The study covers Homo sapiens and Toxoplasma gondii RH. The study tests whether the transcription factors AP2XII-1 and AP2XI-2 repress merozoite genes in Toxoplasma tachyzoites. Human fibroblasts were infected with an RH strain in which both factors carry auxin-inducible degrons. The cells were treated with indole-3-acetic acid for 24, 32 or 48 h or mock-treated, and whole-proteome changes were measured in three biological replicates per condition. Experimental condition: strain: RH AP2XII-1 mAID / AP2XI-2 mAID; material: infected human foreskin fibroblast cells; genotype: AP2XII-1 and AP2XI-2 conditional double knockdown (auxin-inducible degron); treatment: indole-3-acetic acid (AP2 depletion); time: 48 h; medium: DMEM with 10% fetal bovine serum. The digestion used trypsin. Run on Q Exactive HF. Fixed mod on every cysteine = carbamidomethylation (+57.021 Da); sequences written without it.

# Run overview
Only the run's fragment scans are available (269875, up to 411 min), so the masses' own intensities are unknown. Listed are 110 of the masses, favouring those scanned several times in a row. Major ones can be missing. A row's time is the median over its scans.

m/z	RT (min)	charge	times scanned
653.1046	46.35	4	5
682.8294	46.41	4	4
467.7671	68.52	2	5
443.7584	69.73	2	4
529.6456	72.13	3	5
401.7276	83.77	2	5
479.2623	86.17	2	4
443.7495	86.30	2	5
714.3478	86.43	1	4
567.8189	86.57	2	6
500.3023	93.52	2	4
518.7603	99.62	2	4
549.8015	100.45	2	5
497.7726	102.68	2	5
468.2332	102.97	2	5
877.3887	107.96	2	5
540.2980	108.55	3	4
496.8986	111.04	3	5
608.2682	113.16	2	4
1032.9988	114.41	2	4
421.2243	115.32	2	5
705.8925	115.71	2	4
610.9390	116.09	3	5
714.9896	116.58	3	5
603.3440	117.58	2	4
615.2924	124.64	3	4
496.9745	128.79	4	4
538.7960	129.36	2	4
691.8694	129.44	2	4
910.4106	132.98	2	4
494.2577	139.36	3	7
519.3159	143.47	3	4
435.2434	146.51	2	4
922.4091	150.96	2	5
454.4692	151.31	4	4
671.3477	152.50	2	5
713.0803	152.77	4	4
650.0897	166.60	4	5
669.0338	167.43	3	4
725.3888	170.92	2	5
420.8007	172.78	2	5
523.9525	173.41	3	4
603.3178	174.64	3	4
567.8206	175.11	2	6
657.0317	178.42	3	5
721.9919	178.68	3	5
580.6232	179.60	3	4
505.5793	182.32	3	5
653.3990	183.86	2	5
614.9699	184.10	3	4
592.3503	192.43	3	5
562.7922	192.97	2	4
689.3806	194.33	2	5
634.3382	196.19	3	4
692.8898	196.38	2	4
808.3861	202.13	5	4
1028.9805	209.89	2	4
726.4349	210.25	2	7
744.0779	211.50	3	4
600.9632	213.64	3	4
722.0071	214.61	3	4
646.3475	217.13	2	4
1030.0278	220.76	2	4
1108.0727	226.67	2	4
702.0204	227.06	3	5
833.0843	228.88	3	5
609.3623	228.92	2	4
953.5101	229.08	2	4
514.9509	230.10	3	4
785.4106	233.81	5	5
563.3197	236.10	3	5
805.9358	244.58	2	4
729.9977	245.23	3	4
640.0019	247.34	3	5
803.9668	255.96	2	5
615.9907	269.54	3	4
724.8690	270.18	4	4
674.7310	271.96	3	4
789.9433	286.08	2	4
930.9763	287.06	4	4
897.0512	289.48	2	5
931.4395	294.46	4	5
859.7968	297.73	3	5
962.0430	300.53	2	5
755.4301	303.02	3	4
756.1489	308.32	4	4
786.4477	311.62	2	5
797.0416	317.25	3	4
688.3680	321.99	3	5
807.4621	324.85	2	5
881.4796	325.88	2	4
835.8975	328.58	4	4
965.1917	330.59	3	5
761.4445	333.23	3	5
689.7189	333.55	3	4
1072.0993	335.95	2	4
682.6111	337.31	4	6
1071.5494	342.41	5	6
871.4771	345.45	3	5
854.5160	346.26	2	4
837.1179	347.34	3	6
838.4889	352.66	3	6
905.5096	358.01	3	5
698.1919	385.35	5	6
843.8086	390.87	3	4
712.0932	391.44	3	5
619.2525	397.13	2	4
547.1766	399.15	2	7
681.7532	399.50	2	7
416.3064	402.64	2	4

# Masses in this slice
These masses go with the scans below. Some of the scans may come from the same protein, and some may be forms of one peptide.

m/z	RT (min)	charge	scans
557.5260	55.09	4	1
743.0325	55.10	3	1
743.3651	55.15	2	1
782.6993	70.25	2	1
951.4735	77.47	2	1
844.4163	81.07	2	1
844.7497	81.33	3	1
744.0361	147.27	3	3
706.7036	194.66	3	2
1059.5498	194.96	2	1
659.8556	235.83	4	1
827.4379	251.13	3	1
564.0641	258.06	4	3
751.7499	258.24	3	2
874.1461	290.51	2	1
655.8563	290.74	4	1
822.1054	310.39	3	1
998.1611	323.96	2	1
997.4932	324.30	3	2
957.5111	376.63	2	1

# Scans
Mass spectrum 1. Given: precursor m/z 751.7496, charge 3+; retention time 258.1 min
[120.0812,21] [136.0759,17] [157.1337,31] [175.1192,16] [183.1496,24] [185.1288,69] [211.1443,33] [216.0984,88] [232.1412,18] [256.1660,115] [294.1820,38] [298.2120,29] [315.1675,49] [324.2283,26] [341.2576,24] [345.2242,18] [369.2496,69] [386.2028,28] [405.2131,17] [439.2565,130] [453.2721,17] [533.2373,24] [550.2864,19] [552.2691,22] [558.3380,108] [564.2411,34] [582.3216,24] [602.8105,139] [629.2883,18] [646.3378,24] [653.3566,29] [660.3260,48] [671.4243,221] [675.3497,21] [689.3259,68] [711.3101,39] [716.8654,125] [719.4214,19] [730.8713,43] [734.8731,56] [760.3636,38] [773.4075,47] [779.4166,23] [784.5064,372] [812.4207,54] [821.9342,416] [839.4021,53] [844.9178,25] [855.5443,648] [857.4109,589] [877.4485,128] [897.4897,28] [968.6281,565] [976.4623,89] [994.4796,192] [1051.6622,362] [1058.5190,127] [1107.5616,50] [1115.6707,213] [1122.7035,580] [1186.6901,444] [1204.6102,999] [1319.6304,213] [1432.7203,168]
Sequences that fit:
- ALALIEPLLDPLHPAHEEFK (almost certain)
Peak assignments: immonium F at 120.0812, a2 at 157.1337, internal-PL-CO at 183.1496, b2 at 185.1288, internal-PL at 211.1443, b3 at 256.1660, y2 at 294.1820, internal-LAL at 298.2120, internal-PLL at 324.2283, a4 at 341.2576, b4 at 369.2496, y3-H2O at 405.2131, internal-PLLD at 439.2565, internal-LIEP at 453.2721, y4 at 552.2691, internal-PAHEE at 564.2411, y10²⁺ at 602.8105, internal-PLHPAH at 653.3566, y11²⁺ at 660.3260, y5 at 689.3259, internal-PAHEEF at 711.3101, y12²⁺ at 716.8654, y6 at 760.3636, y13²⁺ at 773.4075, y14²⁺ at 821.9342, y7-H2O at 839.4021, y7 at 857.4109, y15-H2O²⁺ at 877.4485, y8-H2O at 976.4623, y8 at 994.4796, y9 at 1107.5616, y10 at 1204.6102, y11 at 1319.6304, y12 at 1432.7203

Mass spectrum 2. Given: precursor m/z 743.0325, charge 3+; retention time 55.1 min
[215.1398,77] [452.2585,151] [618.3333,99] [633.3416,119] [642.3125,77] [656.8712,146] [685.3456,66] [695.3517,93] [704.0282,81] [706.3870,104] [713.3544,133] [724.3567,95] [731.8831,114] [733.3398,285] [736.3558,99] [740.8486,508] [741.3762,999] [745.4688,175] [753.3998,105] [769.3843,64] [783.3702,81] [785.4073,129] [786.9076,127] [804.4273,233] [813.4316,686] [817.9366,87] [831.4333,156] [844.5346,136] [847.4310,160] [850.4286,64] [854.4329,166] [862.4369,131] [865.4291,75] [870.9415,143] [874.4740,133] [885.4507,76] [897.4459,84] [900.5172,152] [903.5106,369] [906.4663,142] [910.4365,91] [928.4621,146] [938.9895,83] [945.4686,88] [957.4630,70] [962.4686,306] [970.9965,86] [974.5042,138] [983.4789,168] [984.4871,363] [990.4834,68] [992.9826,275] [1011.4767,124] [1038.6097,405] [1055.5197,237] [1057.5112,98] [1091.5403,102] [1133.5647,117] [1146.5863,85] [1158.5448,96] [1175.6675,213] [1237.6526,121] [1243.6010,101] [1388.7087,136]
Sequences that fit:
- LEEDDPTDHHGHVTSVAVLR (almost certain)
Peak assignments: a2 at 215.1398, y12²⁺ at 656.8712, y7 at 745.4688, y15-H2O²⁺ at 804.4273, y15²⁺ at 813.4316, y8 at 844.5346, y16-NH3²⁺ at 862.4369, y16²⁺ at 870.9415, y17²⁺ at 928.4621, y18-NH3²⁺ at 984.4871, y18²⁺ at 992.9826, y10 at 1038.6097, y19²⁺ at 1057.5112, y11 at 1175.6675

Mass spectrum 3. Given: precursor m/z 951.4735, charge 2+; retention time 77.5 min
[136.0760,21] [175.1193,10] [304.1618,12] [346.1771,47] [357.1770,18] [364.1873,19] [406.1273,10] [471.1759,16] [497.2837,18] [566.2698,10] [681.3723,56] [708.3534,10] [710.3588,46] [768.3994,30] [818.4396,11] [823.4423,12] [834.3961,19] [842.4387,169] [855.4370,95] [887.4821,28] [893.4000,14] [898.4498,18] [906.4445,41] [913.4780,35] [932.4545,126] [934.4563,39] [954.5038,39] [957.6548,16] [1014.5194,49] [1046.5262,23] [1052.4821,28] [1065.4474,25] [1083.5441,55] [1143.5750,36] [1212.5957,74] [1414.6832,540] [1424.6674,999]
Sequences that fit:
- LSSSLPSSETAPGLGVDER (highly likely)
Peak assignments: y1 at 175.1193, y2 at 304.1618, b4-H2O at 357.1770, y8 at 842.4387, y9 at 913.4780, y10 at 1014.5194, y11 at 1143.5750, y12-H2O at 1212.5957, y14 at 1414.6832
Another precursor seems to contribute: ISYIPDEEVSSPSPPQR/2 at m/z 950.97, with b3 at 364.1873, y4 at 497.2837, y6 at 681.3723, y7 at 768.3994, y8 at 855.4370, y9 at 954.5038, y10 at 1083.5441, y13 at 1424.6674

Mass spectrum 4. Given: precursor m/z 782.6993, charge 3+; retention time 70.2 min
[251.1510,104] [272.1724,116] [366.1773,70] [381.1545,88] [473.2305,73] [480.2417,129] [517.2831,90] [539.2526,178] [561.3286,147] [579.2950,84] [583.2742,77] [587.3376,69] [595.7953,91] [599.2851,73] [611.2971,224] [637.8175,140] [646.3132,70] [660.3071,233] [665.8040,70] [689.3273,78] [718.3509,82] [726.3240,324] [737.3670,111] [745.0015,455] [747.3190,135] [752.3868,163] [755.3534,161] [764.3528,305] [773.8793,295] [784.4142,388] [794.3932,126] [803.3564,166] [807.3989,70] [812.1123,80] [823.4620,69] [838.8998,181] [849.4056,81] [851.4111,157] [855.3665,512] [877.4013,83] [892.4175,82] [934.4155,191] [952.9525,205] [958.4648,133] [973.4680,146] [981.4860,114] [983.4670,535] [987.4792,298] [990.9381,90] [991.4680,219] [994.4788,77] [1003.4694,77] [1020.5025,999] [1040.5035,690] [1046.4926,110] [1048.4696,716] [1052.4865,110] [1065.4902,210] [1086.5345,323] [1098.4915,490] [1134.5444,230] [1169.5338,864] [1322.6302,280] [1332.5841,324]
Sequences that fit:
- IHDIDKEYYADKEDAFSMR (almost certain)
Peak assignments: b2 at 251.1510, b3 at 366.1773, y5 at 611.2971, y6 at 726.3240, y18³⁺ at 745.0015, y7 at 855.3665, y15²⁺ at 934.4155, y8 at 983.4670, y17²⁺ at 1048.4696, y9 at 1098.4915, y10 at 1169.5338, y11 at 1332.5841

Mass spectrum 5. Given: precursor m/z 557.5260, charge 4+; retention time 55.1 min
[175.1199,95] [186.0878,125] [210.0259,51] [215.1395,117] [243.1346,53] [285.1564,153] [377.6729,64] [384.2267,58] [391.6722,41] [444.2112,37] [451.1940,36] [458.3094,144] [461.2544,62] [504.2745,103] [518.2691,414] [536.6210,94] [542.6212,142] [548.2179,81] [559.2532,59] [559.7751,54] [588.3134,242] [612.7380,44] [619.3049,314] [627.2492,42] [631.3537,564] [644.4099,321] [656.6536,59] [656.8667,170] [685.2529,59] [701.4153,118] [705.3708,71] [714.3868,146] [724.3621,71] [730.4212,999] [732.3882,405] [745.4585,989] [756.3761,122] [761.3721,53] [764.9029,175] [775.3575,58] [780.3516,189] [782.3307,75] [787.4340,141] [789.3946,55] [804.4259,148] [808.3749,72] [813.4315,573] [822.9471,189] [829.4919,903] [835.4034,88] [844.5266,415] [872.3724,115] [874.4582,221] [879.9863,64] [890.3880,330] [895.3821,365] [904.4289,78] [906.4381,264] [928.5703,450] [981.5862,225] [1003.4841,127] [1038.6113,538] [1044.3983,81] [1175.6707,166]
Same neutral mass as scan 2, in a different charge state and at about the same time. Recurring here: scan 2's y7, y8, y10, y11, y12²⁺ and y15²⁺.
Sequences that fit:
- LEEDDPTDHHGHVTSVAVLR (almost certain)
Peak assignments: y1 at 175.1199, a2 at 215.1395, b2 at 243.1346, internal-PTDH at 451.1940, y4 at 458.3094, y15³⁺ at 542.6212, y17³⁺ at 619.3049, y6 at 644.4099, y12²⁺ at 656.8667, y13-H2O²⁺ at 705.3708, y13²⁺ at 714.3868, y7 at 745.4585, y14²⁺ at 764.9029, y15-H2O²⁺ at 804.4259, y15²⁺ at 813.4315, y8 at 844.5266, y9 at 981.5862, y10 at 1038.6113, y11 at 1175.6707
Another precursor seems to contribute: GQVVVIGATNR/2 at m/z 557.32, with b2 at 186.0878, b3 at 285.1564, b4 at 384.2267, y5 at 518.2691, y6 at 631.3537, y7 at 730.4212, y8 at 829.4919

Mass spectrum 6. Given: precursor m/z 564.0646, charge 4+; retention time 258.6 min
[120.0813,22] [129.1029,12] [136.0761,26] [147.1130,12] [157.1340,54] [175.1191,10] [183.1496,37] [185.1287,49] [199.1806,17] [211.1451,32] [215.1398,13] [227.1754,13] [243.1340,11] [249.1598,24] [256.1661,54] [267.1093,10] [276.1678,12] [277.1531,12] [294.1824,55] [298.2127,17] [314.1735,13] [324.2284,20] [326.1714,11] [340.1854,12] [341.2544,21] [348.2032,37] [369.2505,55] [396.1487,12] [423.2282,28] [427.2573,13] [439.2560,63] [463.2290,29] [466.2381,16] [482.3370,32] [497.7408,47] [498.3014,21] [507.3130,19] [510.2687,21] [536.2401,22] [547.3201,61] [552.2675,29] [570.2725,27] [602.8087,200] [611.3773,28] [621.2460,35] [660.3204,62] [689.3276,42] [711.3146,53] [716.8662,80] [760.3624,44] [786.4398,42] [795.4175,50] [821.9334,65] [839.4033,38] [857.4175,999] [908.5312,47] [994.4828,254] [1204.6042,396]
Same neutral mass as scan 1, at another charge and at about the same time. Shared peaks include scan 1's y6, y7, y8, y10, y10²⁺, y11²⁺, y12²⁺ and y14²⁺.
Sequences that fit:
- ALALIEPLLDPLHPAHEEFK (almost certain)
Peak assignments: immonium F at 120.0813, y1-H2O at 129.1029, y1 at 147.1130, a2 at 157.1340, internal-PL-CO at 183.1496, b2 at 185.1287, internal-LI-CO at 199.1806, internal-PL at 211.1451, internal-IE-CO at 215.1398, internal-LI at 227.1754, internal-IE at 243.1340, b3 at 256.1661, internal-HE at 267.1093, y2-NH3 at 277.1531, y2 at 294.1824, internal-LAL at 298.2127, internal-PLL at 324.2284, internal-LDP at 326.1714, internal-IEP at 340.1854, a4 at 341.2544, internal-PLH at 348.2032, b4 at 369.2505, y3 at 423.2282, internal-ALIE at 427.2573, internal-PLLD at 439.2560, internal-DPLH at 463.2290, b5 at 482.3370, y8²⁺ at 497.7408, y4 at 552.2675, y10²⁺ at 602.8087, b6 at 611.3773, y11²⁺ at 660.3204, y5 at 689.3276, internal-PAHEEF at 711.3146, y12²⁺ at 716.8662, y6 at 760.3624, y14²⁺ at 821.9334, y7-H2O at 839.4033, y7 at 857.4175, y8 at 994.4828, y10 at 1204.6042

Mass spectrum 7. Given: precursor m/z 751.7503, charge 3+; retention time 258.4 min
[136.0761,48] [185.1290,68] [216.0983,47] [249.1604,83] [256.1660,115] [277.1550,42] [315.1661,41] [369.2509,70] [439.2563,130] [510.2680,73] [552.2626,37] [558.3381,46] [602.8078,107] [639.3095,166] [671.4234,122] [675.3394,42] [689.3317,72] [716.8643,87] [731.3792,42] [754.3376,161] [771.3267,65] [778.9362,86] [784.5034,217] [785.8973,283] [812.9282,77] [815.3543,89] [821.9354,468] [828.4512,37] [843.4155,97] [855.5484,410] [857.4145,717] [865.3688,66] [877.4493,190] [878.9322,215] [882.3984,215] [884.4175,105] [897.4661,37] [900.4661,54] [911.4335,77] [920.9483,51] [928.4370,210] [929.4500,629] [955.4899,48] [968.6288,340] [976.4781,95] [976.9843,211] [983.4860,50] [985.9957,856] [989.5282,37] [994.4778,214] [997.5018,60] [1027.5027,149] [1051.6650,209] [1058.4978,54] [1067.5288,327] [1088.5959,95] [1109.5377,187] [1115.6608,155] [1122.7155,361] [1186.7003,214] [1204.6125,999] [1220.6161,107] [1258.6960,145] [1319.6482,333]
The same neutral mass as scan 6, in a different charge state and at about the same time. The peaks in common include scan 6's y4, y5, y7, y8, y10, y10²⁺, y12²⁺ and y14²⁺.
Sequences that fit:
- ALALIEPLLDPLHPAHEEFK (almost certain)
Peak assignments: b2 at 185.1290, b3 at 256.1660, y2-NH3 at 277.1550, b4 at 369.2509, internal-PLLD at 439.2563, y4 at 552.2626, y10²⁺ at 602.8078, y5 at 689.3317, y12²⁺ at 716.8643, y14-H2O²⁺ at 812.9282, y14²⁺ at 821.9354, y7 at 857.4145, y15-H2O²⁺ at 877.4493, y8-H2O at 976.4781, y8 at 994.4778, y10 at 1204.6125, y11 at 1319.6482

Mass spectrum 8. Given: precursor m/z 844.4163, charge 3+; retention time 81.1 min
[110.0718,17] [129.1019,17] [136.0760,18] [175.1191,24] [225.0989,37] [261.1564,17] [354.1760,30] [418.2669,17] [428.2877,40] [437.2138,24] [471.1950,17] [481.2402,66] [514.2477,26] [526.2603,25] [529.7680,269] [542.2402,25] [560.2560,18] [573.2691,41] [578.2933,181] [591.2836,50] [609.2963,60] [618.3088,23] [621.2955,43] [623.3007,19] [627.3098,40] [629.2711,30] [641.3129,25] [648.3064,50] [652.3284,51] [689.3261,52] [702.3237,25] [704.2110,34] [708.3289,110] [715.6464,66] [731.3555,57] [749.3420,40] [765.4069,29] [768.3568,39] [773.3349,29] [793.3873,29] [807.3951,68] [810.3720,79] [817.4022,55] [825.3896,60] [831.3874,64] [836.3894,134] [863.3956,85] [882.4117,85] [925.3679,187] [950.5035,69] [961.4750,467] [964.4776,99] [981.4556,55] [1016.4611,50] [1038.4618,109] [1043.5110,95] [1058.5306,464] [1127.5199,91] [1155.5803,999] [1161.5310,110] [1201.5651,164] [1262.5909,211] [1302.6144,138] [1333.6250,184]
Sequences that fit:
- ASPYASATPGAQTATPPPGVSPSFDR with an M+1 precursor (highly likely)
Peak assignments: immonium Y at 136.0760, y1 at 175.1191, internal-PGAQ at 354.1760, y3 at 437.2138, y9²⁺ at 481.2402, internal-PGAQTA at 526.2603, y10²⁺ at 529.7680, y11²⁺ at 578.2933, y5 at 621.2955, b7 at 648.3064, y6 at 708.3289, b8 at 749.3420, y7 at 807.3951, y9 at 961.4750, y10 at 1058.5306, y11 at 1155.5803

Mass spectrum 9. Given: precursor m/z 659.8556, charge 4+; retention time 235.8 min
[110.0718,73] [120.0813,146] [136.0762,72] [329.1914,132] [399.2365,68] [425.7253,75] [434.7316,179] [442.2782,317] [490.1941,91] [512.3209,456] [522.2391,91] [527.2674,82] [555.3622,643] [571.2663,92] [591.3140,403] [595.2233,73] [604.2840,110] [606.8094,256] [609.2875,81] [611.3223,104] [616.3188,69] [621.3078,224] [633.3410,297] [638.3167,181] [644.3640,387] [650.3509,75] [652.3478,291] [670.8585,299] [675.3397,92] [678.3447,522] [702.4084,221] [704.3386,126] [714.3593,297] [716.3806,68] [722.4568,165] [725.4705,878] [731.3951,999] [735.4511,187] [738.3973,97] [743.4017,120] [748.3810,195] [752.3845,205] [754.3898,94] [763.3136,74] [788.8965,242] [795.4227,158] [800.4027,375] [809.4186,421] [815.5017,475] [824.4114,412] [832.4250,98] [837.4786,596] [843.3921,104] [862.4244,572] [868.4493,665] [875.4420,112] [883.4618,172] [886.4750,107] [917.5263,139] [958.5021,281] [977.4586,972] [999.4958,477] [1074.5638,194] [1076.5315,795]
Sequences that fit:
- RIEIPLDKYPDYNFM[+15.9949]GIIIGPR (almost certain)
Peak assignments: immonium F at 120.0813, immonium Y at 136.0762, y3 at 329.1914, b3 at 399.2365, y4 at 442.2782, internal-PDYN at 490.1941, b4 at 512.3209, y5 at 555.3622, b11²⁺ at 670.8585, b6 at 722.4568, y7 at 725.4705, b12-H2O²⁺ at 743.4017, b13-H2O²⁺ at 800.4027, b13²⁺ at 809.4186, b7 at 837.4786

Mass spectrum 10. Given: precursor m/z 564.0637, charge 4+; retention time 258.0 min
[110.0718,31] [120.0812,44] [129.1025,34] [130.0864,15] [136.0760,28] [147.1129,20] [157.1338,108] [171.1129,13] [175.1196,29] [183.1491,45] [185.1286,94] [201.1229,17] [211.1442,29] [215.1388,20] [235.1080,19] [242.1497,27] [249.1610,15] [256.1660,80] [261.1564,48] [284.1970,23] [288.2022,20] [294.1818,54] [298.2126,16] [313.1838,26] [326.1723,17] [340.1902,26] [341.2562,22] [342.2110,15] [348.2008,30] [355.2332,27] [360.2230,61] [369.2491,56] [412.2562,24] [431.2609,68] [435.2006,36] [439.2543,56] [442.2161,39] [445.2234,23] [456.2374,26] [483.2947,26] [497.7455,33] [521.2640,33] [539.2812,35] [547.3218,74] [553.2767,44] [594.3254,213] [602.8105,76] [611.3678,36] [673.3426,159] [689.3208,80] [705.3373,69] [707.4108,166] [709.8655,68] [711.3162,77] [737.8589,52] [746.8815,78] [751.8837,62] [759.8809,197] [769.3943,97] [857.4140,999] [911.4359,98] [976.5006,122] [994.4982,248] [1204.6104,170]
Same neutral mass as scan 1, at another charge and at about the same time. Shared peaks include that scan's b2, b3, b4, y2, y5, y7, y10 and y10²⁺.
Sequences that fit:
- ALALIEPLLDPLHPAHEEFK (almost certain)
Peak assignments: immonium H at 110.0718, immonium F at 120.0812, y1-H2O at 129.1025, y1-NH3 at 130.0864, y1 at 147.1129, a2 at 157.1338, internal-PL-CO at 183.1491, b2 at 185.1286, internal-PL at 211.1442, b3 at 256.1660, y2 at 294.1818, internal-LAL at 298.2126, internal-LDP at 326.1723, a4 at 341.2562, internal-PLH at 348.2008, b4 at 369.2491, internal-PAHE at 435.2006, internal-PLLD at 439.2543, y8²⁺ at 497.7455, y10²⁺ at 602.8105, y5 at 689.3208, y7 at 857.4140, y10 at 1204.6104

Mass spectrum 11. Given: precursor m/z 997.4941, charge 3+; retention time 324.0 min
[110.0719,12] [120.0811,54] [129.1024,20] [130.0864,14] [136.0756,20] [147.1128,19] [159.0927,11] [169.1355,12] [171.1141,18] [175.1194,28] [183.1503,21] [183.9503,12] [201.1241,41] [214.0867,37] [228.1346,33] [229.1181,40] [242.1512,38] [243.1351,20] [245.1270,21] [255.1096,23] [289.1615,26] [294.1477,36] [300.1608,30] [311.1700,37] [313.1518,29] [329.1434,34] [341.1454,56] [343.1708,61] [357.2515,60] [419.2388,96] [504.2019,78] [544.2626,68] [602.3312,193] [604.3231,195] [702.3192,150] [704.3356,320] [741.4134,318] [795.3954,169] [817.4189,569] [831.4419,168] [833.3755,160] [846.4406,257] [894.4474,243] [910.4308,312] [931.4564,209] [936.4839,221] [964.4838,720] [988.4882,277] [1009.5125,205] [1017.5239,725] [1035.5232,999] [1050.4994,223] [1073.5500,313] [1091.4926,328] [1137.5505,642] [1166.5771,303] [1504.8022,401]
Sequences that fit:
- RADVFDLFAMQNANFINLPENYIM[+15.9949]K (highly likely)
Peak assignments: immonium F at 120.0811, y1-H2O at 129.1024, y1-NH3 at 130.0864, immonium Y at 136.0756, y1 at 147.1128, internal-DL-CO at 201.1241, internal-IN at 228.1346, internal-DL at 229.1181, y2 at 294.1477, internal-PEN at 341.1454, b3 at 343.1708, b6 at 704.3356, b7 at 817.4189, y7 at 910.4308, b8 at 964.4838, b9-H2O at 1017.5239, b9 at 1035.5232, y9 at 1137.5505

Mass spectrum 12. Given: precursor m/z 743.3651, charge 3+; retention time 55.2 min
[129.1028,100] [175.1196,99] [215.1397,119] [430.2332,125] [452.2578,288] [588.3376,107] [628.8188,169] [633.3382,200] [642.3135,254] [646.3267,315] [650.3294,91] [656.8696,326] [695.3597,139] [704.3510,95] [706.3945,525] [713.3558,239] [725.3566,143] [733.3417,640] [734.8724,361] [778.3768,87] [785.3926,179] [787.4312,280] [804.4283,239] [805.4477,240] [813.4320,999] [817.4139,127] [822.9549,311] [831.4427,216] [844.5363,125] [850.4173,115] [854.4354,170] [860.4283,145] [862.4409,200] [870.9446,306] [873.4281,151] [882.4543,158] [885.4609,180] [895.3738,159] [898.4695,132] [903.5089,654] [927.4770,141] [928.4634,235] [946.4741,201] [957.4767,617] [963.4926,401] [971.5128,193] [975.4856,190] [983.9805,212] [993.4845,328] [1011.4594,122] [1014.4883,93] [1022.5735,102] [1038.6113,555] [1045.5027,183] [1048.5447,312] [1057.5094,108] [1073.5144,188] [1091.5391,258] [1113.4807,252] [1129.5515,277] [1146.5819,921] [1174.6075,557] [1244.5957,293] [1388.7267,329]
Sequences that fit:
- LEEDDPTDHHGHVTSVAVLR with an M+1 precursor (highly likely)
Peak assignments: y1 at 175.1196, a2 at 215.1397, y11²⁺ at 588.3376, y12²⁺ at 656.8696, y15-H2O²⁺ at 804.4283, y15²⁺ at 813.4320, y8 at 844.5363, y16-NH3²⁺ at 862.4409, y16²⁺ at 870.9446, y17²⁺ at 928.4634, y18-H2O²⁺ at 983.9805, y10 at 1038.6113, y19²⁺ at 1057.5094

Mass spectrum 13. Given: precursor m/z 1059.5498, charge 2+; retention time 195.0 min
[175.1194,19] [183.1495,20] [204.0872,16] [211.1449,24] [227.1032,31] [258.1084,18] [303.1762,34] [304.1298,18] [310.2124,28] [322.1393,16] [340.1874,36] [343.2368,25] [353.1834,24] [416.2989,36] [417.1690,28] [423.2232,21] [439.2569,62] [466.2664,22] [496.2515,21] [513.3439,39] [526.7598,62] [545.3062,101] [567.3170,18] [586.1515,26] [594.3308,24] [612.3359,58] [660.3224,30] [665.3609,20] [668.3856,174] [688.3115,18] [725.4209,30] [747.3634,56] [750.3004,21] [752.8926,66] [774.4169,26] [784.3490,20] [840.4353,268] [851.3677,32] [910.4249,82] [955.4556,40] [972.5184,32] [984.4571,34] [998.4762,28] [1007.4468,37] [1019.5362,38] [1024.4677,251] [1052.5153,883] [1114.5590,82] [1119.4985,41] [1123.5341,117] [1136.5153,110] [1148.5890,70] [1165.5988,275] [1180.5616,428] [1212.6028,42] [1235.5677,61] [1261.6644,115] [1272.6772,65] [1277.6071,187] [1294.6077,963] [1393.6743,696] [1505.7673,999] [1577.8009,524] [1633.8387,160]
Sequences that fit:
- GLEQLALVNGVNYSDLEQR (almost certain)
Peak assignments: y1 at 175.1194, internal-EQ at 258.1084, y2 at 303.1762, y4 at 545.3062, b6-H2O at 594.3308, b6 at 612.3359, y5 at 660.3224, b7 at 725.4209, y6 at 747.3634, y7 at 910.4249, y8-NH3 at 1007.4468, y8 at 1024.4677, y9 at 1123.5341, y10 at 1180.5616, y11 at 1294.6077, y12 at 1393.6743, y14 at 1577.8009
Another precursor seems to contribute: YASICQQNGIVPIVEPEILPDGDHDLKR/3 at m/z 1059.54, with b3 at 322.1393, y3 at 416.2989, y5 at 668.3856, y7 at 840.4353, b7 at 851.3677, y8 at 955.4556, y9 at 1052.5153, y10 at 1165.5988

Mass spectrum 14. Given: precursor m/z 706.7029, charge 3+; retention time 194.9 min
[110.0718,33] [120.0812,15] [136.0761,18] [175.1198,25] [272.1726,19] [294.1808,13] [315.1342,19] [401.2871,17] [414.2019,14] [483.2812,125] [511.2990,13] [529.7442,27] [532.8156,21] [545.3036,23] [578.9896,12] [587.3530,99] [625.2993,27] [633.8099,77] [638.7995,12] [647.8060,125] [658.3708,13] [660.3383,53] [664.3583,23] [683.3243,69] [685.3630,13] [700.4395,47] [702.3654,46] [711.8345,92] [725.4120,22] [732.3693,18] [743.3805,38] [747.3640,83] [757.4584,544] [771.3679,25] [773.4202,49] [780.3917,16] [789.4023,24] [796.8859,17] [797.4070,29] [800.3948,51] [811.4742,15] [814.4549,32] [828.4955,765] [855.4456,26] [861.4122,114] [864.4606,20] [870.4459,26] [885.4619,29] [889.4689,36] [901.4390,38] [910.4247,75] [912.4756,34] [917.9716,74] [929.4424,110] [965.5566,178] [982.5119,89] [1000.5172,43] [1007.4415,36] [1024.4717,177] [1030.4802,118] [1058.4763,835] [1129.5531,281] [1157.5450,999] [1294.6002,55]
Same neutral mass as scan 13, in a different charge state and at about the same time. Shared peaks include that scan's b7, y1, y4, y5, y6, y7, y8 and y11.
Sequences that fit:
- GLEQLALVNGVNYSDLEQR (highly likely)
Peak assignments: immonium Y at 136.0761, y1 at 175.1198, y3-H2O at 414.2019, y4 at 545.3036, y11-H2O²⁺ at 638.7995, y11²⁺ at 647.8060, y5 at 660.3383, b7 at 725.4120, y6 at 747.3640, y14-H2O²⁺ at 780.3917, y14²⁺ at 789.4023, y7 at 910.4247, y8-NH3 at 1007.4415, y8 at 1024.4717, y11 at 1294.6002

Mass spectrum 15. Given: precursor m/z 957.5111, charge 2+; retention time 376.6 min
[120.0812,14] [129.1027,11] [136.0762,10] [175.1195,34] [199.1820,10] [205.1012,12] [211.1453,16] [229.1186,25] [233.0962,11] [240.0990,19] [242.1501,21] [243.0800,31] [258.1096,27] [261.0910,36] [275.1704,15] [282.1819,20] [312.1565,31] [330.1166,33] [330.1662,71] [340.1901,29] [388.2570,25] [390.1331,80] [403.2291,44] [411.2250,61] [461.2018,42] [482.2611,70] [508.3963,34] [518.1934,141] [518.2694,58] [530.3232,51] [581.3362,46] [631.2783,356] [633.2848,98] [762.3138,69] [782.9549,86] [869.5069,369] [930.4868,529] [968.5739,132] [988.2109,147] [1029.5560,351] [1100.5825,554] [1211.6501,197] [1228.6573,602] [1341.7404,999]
Sequences that fit:
- [+42.0106]-SMEQLMALVPLEAALAGK (almost certain)
Peak assignments: y1-H2O at 129.1027, a2 at 233.0962, internal-LAG at 242.1501, b2-H2O at 243.0800, b2 at 261.0910, y3 at 275.1704, y4 at 388.2570, b3 at 390.1331, internal-PLEA at 411.2250, internal-PLEAA at 482.2611, b4 at 518.1934, y6 at 530.3232, b5 at 631.2783, b6 at 762.3138, y9 at 869.5069, y10 at 968.5739

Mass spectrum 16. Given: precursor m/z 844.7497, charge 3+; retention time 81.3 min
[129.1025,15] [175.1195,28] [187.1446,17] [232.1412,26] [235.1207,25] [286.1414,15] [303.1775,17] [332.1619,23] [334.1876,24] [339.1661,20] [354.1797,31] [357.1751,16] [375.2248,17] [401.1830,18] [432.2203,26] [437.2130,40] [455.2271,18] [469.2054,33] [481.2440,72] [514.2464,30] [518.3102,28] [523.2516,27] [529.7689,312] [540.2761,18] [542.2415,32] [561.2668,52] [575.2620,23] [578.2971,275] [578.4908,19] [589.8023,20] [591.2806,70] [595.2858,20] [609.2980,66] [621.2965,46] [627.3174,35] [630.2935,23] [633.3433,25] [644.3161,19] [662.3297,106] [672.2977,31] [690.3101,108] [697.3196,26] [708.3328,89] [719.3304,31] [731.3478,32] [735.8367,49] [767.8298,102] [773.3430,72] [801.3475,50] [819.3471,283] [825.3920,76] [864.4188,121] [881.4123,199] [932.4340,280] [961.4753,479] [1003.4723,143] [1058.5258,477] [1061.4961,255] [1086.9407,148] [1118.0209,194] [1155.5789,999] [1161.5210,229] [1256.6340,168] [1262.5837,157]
Sequences that fit:
- ASPYASATPGAQTATPPPGVSPSFDR with an M+2 precursor (highly likely)
Peak assignments: y1 at 175.1195, internal-PYA at 332.1619, internal-PGAQ at 354.1797, internal-SATP at 357.1751, b4-H2O at 401.1830, y3 at 437.2130, internal-PGAQT at 455.2271, y9²⁺ at 481.2440, y10²⁺ at 529.7689, y11²⁺ at 578.2971, internal-PYASAT at 591.2806, y5 at 621.2965, b7-H2O at 630.2935, y6-H2O at 690.3101, y6 at 708.3328, b8-H2O at 731.3478, y8 at 864.4188, y9 at 961.4753, y10 at 1058.5258, y11 at 1155.5789, y12 at 1256.6340

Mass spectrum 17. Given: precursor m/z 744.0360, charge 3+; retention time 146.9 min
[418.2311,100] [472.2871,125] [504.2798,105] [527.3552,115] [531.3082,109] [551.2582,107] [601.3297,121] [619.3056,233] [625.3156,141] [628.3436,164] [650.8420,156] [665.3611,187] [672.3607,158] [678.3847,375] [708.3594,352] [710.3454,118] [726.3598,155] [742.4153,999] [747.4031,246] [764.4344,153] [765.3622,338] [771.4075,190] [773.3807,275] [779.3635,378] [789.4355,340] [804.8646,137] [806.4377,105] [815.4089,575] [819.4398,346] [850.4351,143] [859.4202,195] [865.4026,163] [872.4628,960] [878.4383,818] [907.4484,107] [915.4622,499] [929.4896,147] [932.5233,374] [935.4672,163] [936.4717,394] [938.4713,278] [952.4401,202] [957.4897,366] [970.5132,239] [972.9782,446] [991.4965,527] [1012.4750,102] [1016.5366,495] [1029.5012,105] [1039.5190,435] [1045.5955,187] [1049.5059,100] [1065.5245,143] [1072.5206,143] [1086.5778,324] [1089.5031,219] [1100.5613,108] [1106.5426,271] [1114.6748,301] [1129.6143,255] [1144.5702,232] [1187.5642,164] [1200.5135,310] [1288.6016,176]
Sequences that fit:
- GNLDSLVDDRPICSELQAAR with an M+1 precursor (more likely than not)
- GN[+0.9840]LDSLVDDRPICSELQAAR (less likely)
Peak assignments for the first candidate: y11²⁺ at 650.8420, y12²⁺ at 708.3594, y14²⁺ at 815.4089, y16²⁺ at 915.4622, y17²⁺ at 972.9782, y18²⁺ at 1029.5012, y10 at 1144.5702

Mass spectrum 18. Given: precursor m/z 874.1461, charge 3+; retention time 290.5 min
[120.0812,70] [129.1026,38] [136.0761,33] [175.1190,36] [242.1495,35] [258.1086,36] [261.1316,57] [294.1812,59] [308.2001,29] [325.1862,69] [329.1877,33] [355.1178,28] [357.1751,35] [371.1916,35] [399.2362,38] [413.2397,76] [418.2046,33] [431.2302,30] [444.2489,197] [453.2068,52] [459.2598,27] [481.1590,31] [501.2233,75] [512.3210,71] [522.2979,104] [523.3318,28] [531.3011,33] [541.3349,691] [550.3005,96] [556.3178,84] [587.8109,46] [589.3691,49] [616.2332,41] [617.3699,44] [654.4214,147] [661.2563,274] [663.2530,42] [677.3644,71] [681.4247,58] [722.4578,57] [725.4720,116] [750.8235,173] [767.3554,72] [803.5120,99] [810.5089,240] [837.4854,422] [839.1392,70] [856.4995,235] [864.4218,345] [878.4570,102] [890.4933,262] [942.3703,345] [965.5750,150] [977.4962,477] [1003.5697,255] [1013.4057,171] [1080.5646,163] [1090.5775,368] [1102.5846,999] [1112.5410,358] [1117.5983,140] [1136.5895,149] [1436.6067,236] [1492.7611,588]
Relative to scan 9, the neutral mass is about 15.98 Da lighter. The peaks in common include that scan's b3, b4, b6, b7, y3 and y7.
Sequences that fit:
- RIEIPLDKYPDYNFMGIIIGPR (highly likely)
Peak assignments: immonium F at 120.0812, immonium Y at 136.0761, y1 at 175.1190, y3 at 329.1877, b3 at 399.2362, b4 at 512.3210, b9-NH3²⁺ at 556.3178, b6 at 722.4578, y7 at 725.4720, b7 at 837.4854, y8 at 856.4995, b8 at 965.5750, y9 at 1003.5697, y19-H2O²⁺ at 1102.5846, y10 at 1117.5983, y13 at 1492.7611

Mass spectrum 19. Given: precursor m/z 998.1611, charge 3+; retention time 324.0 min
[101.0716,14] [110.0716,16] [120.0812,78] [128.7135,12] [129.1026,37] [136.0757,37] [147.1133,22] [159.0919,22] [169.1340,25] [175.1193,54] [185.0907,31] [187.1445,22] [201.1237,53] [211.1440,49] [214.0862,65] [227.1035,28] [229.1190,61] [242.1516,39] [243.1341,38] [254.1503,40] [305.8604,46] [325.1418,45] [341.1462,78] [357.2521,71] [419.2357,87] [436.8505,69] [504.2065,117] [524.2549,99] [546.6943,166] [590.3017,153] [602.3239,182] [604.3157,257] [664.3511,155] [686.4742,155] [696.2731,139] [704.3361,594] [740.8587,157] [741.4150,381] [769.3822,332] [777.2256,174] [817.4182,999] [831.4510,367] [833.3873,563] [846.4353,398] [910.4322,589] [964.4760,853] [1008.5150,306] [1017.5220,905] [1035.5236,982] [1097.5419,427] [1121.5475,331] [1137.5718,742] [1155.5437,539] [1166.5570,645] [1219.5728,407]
Sequences that fit:
- RADVFDLFAMQNANFINLPENYIM[+15.9949]K with an M+2 precursor (more likely than not)
- RADVFDLFAMQN[+0.9840]ANFINLPENYIM[+15.9949]K with an M+1 precursor (less likely)
Peak assignments for the first candidate: immonium Q at 101.0716, immonium F at 120.0812, y1-H2O at 129.1026, immonium Y at 136.0757, y1 at 147.1133, internal-DL-CO at 201.1237, internal-LP at 211.1440, internal-PE at 227.1035, internal-DL at 229.1190, internal-PEN at 341.1462, internal-PENY at 504.2065, b6 at 704.3361, b7 at 817.4182, y7-CH4SO at 846.4353, y7 at 910.4322, b8 at 964.4760, b9-H2O at 1017.5220, b9 at 1035.5236, y9 at 1137.5718, b10 at 1166.5570

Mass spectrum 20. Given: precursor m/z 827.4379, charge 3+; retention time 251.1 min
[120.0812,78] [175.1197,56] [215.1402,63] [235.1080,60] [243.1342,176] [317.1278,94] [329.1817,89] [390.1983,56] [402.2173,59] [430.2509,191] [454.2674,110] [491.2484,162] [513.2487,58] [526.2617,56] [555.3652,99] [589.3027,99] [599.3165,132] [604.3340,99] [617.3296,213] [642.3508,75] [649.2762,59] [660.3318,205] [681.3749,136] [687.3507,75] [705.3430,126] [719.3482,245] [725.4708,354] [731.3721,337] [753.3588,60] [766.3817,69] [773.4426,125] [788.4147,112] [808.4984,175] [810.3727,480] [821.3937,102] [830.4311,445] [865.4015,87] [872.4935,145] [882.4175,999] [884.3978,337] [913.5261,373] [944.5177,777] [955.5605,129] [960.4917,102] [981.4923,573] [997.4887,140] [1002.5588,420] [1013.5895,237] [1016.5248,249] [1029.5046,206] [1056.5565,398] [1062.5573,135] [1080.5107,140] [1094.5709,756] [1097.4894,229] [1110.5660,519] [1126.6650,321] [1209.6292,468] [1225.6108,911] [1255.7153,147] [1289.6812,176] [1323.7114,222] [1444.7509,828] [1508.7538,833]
Compared with scan 9, this peptide measures about 156.10 Da lighter. Shared peaks include that scan's y5 and y7. Moved by the same mass, divided by the ion's charge: that scan's b3 to 243.1342 (b2 here), b7 to 681.3749 (b6 here), b13²⁺ to 731.3721 (b12²⁺ here).
Sequences that fit:
- IEIPLDKYPDYNFM[+15.9949]GIIIGPR (highly likely)
Peak assignments: immonium F at 120.0812, y1 at 175.1197, a2 at 215.1402, b2 at 243.1342, internal-PLDK at 454.2674, y5 at 555.3652, internal-PLDKY at 617.3296, b6 at 681.3749, y7 at 725.4708, b12²⁺ at 731.3721, y8 at 872.4935, y9-NH3 at 1002.5588, y19-H2O²⁺ at 1110.5660, y13 at 1508.7538

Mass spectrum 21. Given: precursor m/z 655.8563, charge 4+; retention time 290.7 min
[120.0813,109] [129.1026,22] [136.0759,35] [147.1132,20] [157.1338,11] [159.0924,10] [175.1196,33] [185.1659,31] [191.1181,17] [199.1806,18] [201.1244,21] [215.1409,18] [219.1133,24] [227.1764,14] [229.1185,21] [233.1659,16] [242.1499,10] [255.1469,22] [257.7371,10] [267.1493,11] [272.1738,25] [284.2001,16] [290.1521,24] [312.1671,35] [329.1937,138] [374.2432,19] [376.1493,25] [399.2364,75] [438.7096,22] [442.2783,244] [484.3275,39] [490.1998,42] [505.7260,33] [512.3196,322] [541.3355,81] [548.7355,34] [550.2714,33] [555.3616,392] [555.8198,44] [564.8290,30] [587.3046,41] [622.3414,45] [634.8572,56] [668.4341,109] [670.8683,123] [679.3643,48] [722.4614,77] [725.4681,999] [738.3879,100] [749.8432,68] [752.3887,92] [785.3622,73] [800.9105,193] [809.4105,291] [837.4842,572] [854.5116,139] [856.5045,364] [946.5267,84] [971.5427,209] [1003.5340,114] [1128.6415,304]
Same neutral mass as scan 18, at another charge and at about the same time. The peaks in common include scan 18's b3, b4, b6, b7, y1, y3, y7 and y8.
Sequences that fit:
- RIEIPLDKYPDYNFMGIIIGPR (almost certain)
Peak assignments: immonium F at 120.0813, immonium Y at 136.0759, y1 at 175.1196, b3-H2O²⁺ at 191.1181, internal-II-CO at 199.1806, internal-LD-CO at 201.1244, internal-II at 227.1764, internal-LD at 229.1185, y2-NH3 at 255.1469, y2 at 272.1738, y3-NH3 at 312.1671, y3 at 329.1937, internal-YPD at 376.1493, b3 at 399.2364, y4 at 442.2783, a4 at 484.3275, b4 at 512.3196, y5 at 555.3616, b9-H2O²⁺ at 555.8198, b9²⁺ at 564.8290, b11²⁺ at 670.8683, b6 at 722.4614, y7 at 725.4681, b12²⁺ at 752.3887, b13-NH3²⁺ at 800.9105, b13²⁺ at 809.4105, b7 at 837.4842, y8 at 856.5045, b9 at 1128.6415

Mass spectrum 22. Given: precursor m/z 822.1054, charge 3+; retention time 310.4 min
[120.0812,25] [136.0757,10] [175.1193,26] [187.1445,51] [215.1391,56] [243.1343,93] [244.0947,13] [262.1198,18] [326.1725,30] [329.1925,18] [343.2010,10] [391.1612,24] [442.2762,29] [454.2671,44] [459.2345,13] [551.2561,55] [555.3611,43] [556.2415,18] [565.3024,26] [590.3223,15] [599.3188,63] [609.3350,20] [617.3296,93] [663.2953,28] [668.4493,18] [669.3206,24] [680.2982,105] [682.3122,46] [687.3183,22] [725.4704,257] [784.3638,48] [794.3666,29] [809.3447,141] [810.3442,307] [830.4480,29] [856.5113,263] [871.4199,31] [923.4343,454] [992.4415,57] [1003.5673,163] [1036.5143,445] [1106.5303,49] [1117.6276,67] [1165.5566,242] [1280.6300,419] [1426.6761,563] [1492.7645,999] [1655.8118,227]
Compared with scan 20, this peptide measures about 16.00 Da lighter. The peaks in common include that scan's b2, y1, y5 and y7. Moved by the same mass: scan 20's y8 to 856.5113, y13 to 1492.7645.
Sequences that fit:
- IEIPLDKYPDYNFMGIIIGPR (almost certain)
Peak assignments: immonium F at 120.0812, immonium Y at 136.0757, y1 at 175.1193, a2 at 215.1391, b2 at 243.1343, internal-PLD at 326.1725, y3 at 329.1925, y4 at 442.2762, internal-PLDK at 454.2671, y5 at 555.3611, internal-PLDKY at 617.3296, y6 at 668.4493, y7 at 725.4704, y8 at 856.5113, y9 at 1003.5673, y10 at 1117.6276, y13 at 1492.7645, y14 at 1655.8118

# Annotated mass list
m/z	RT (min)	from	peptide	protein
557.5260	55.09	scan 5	LEEDDPTDHHGHVTSVAVLR	N-acetyltransferase family protein (B9PQR0)
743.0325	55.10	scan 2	LEEDDPTDHHGHVTSVAVLR	N-acetyltransferase family protein (B9PQR0)
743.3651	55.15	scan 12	LEEDDPTDHHGHVTSVAVLR with an M+1 precursor	N-acetyltransferase family protein (B9PQR0)
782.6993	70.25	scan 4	IHDIDKEYYADKEDAFSMR	N-acetyltransferase family protein (B9PQR0)
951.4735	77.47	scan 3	LSSSLPSSETAPGLGVDER	non-specific serine/threonine protein kinase (V4ZFJ0)
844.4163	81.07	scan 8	ASPYASATPGAQTATPPPGVSPSFDR with an M+1 precursor	Branchpoint-bridging protein (B6K9F2)
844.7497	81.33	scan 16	ASPYASATPGAQTATPPPGVSPSFDR with an M+2 precursor	Branchpoint-bridging protein (B6K9F2)
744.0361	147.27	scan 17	GNLDSLVDDRPICSELQAAR with an M+1 precursor (uncertain)	non-specific serine/threonine protein kinase (V4ZFJ0)
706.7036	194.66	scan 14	GLEQLALVNGVNYSDLEQR	Branchpoint-bridging protein (B6K9F2)
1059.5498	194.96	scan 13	GLEQLALVNGVNYSDLEQR	Branchpoint-bridging protein (B6K9F2)
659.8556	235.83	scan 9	RIEIPLDKYPDYNFM[+15.9949]GIIIGPR	Branchpoint-bridging protein (B6K9F2)
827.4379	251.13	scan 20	IEIPLDKYPDYNFM[+15.9949]GIIIGPR	Branchpoint-bridging protein (B6K9F2)
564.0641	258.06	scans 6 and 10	ALALIEPLLDPLHPAHEEFK	Branchpoint-bridging protein (B6K9F2)
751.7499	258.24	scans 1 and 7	ALALIEPLLDPLHPAHEEFK	Branchpoint-bridging protein (B6K9F2)
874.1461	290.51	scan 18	RIEIPLDKYPDYNFMGIIIGPR	Branchpoint-bridging protein (B6K9F2)
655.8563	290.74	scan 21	RIEIPLDKYPDYNFMGIIIGPR	Branchpoint-bridging protein (B6K9F2)
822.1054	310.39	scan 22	IEIPLDKYPDYNFMGIIIGPR	Branchpoint-bridging protein (B6K9F2)
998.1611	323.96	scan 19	RADVFDLFAMQNANFINLPENYIM[+15.9949]K with an M+2 precursor (uncertain)	N-acetyltransferase family protein (B9PQR0), if the peptide is right
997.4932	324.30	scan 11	RADVFDLFAMQNANFINLPENYIM[+15.9949]K	N-acetyltransferase family protein (B9PQR0)
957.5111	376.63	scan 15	[+42.0106]-SMEQLMALVPLEAALAGK	Branchpoint-bridging protein (B6K9F2)

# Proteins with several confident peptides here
- Scans 1, 6, 7, 8, 9, 10, 13, 14, 15, 16, 18, 20, 21 and 22: 6 peptides of Branchpoint-bridging protein (BN1205_099960, B6K9F2, Toxoplasma gondii). These scans cover residues 2-19, 153-174, 229-248, 251-269 and 380-405 of its 723 residues.
- Scans 2, 4, 5, 11 and 12: 3 peptides of N-acetyltransferase family protein (BN1205_070110, B9PQR0, Toxoplasma gondii). These scans cover residues 6-30, 61-80 and 131-149 of its 221 residues. Scan 19 may belong here too.
- Scans 3 and 17: 2 peptides of non-specific serine/threonine protein kinase (BN1205_085080, V4ZFJ0, Toxoplasma gondii). These scans cover residues 280-299 and 415-433 of its 1498 residues.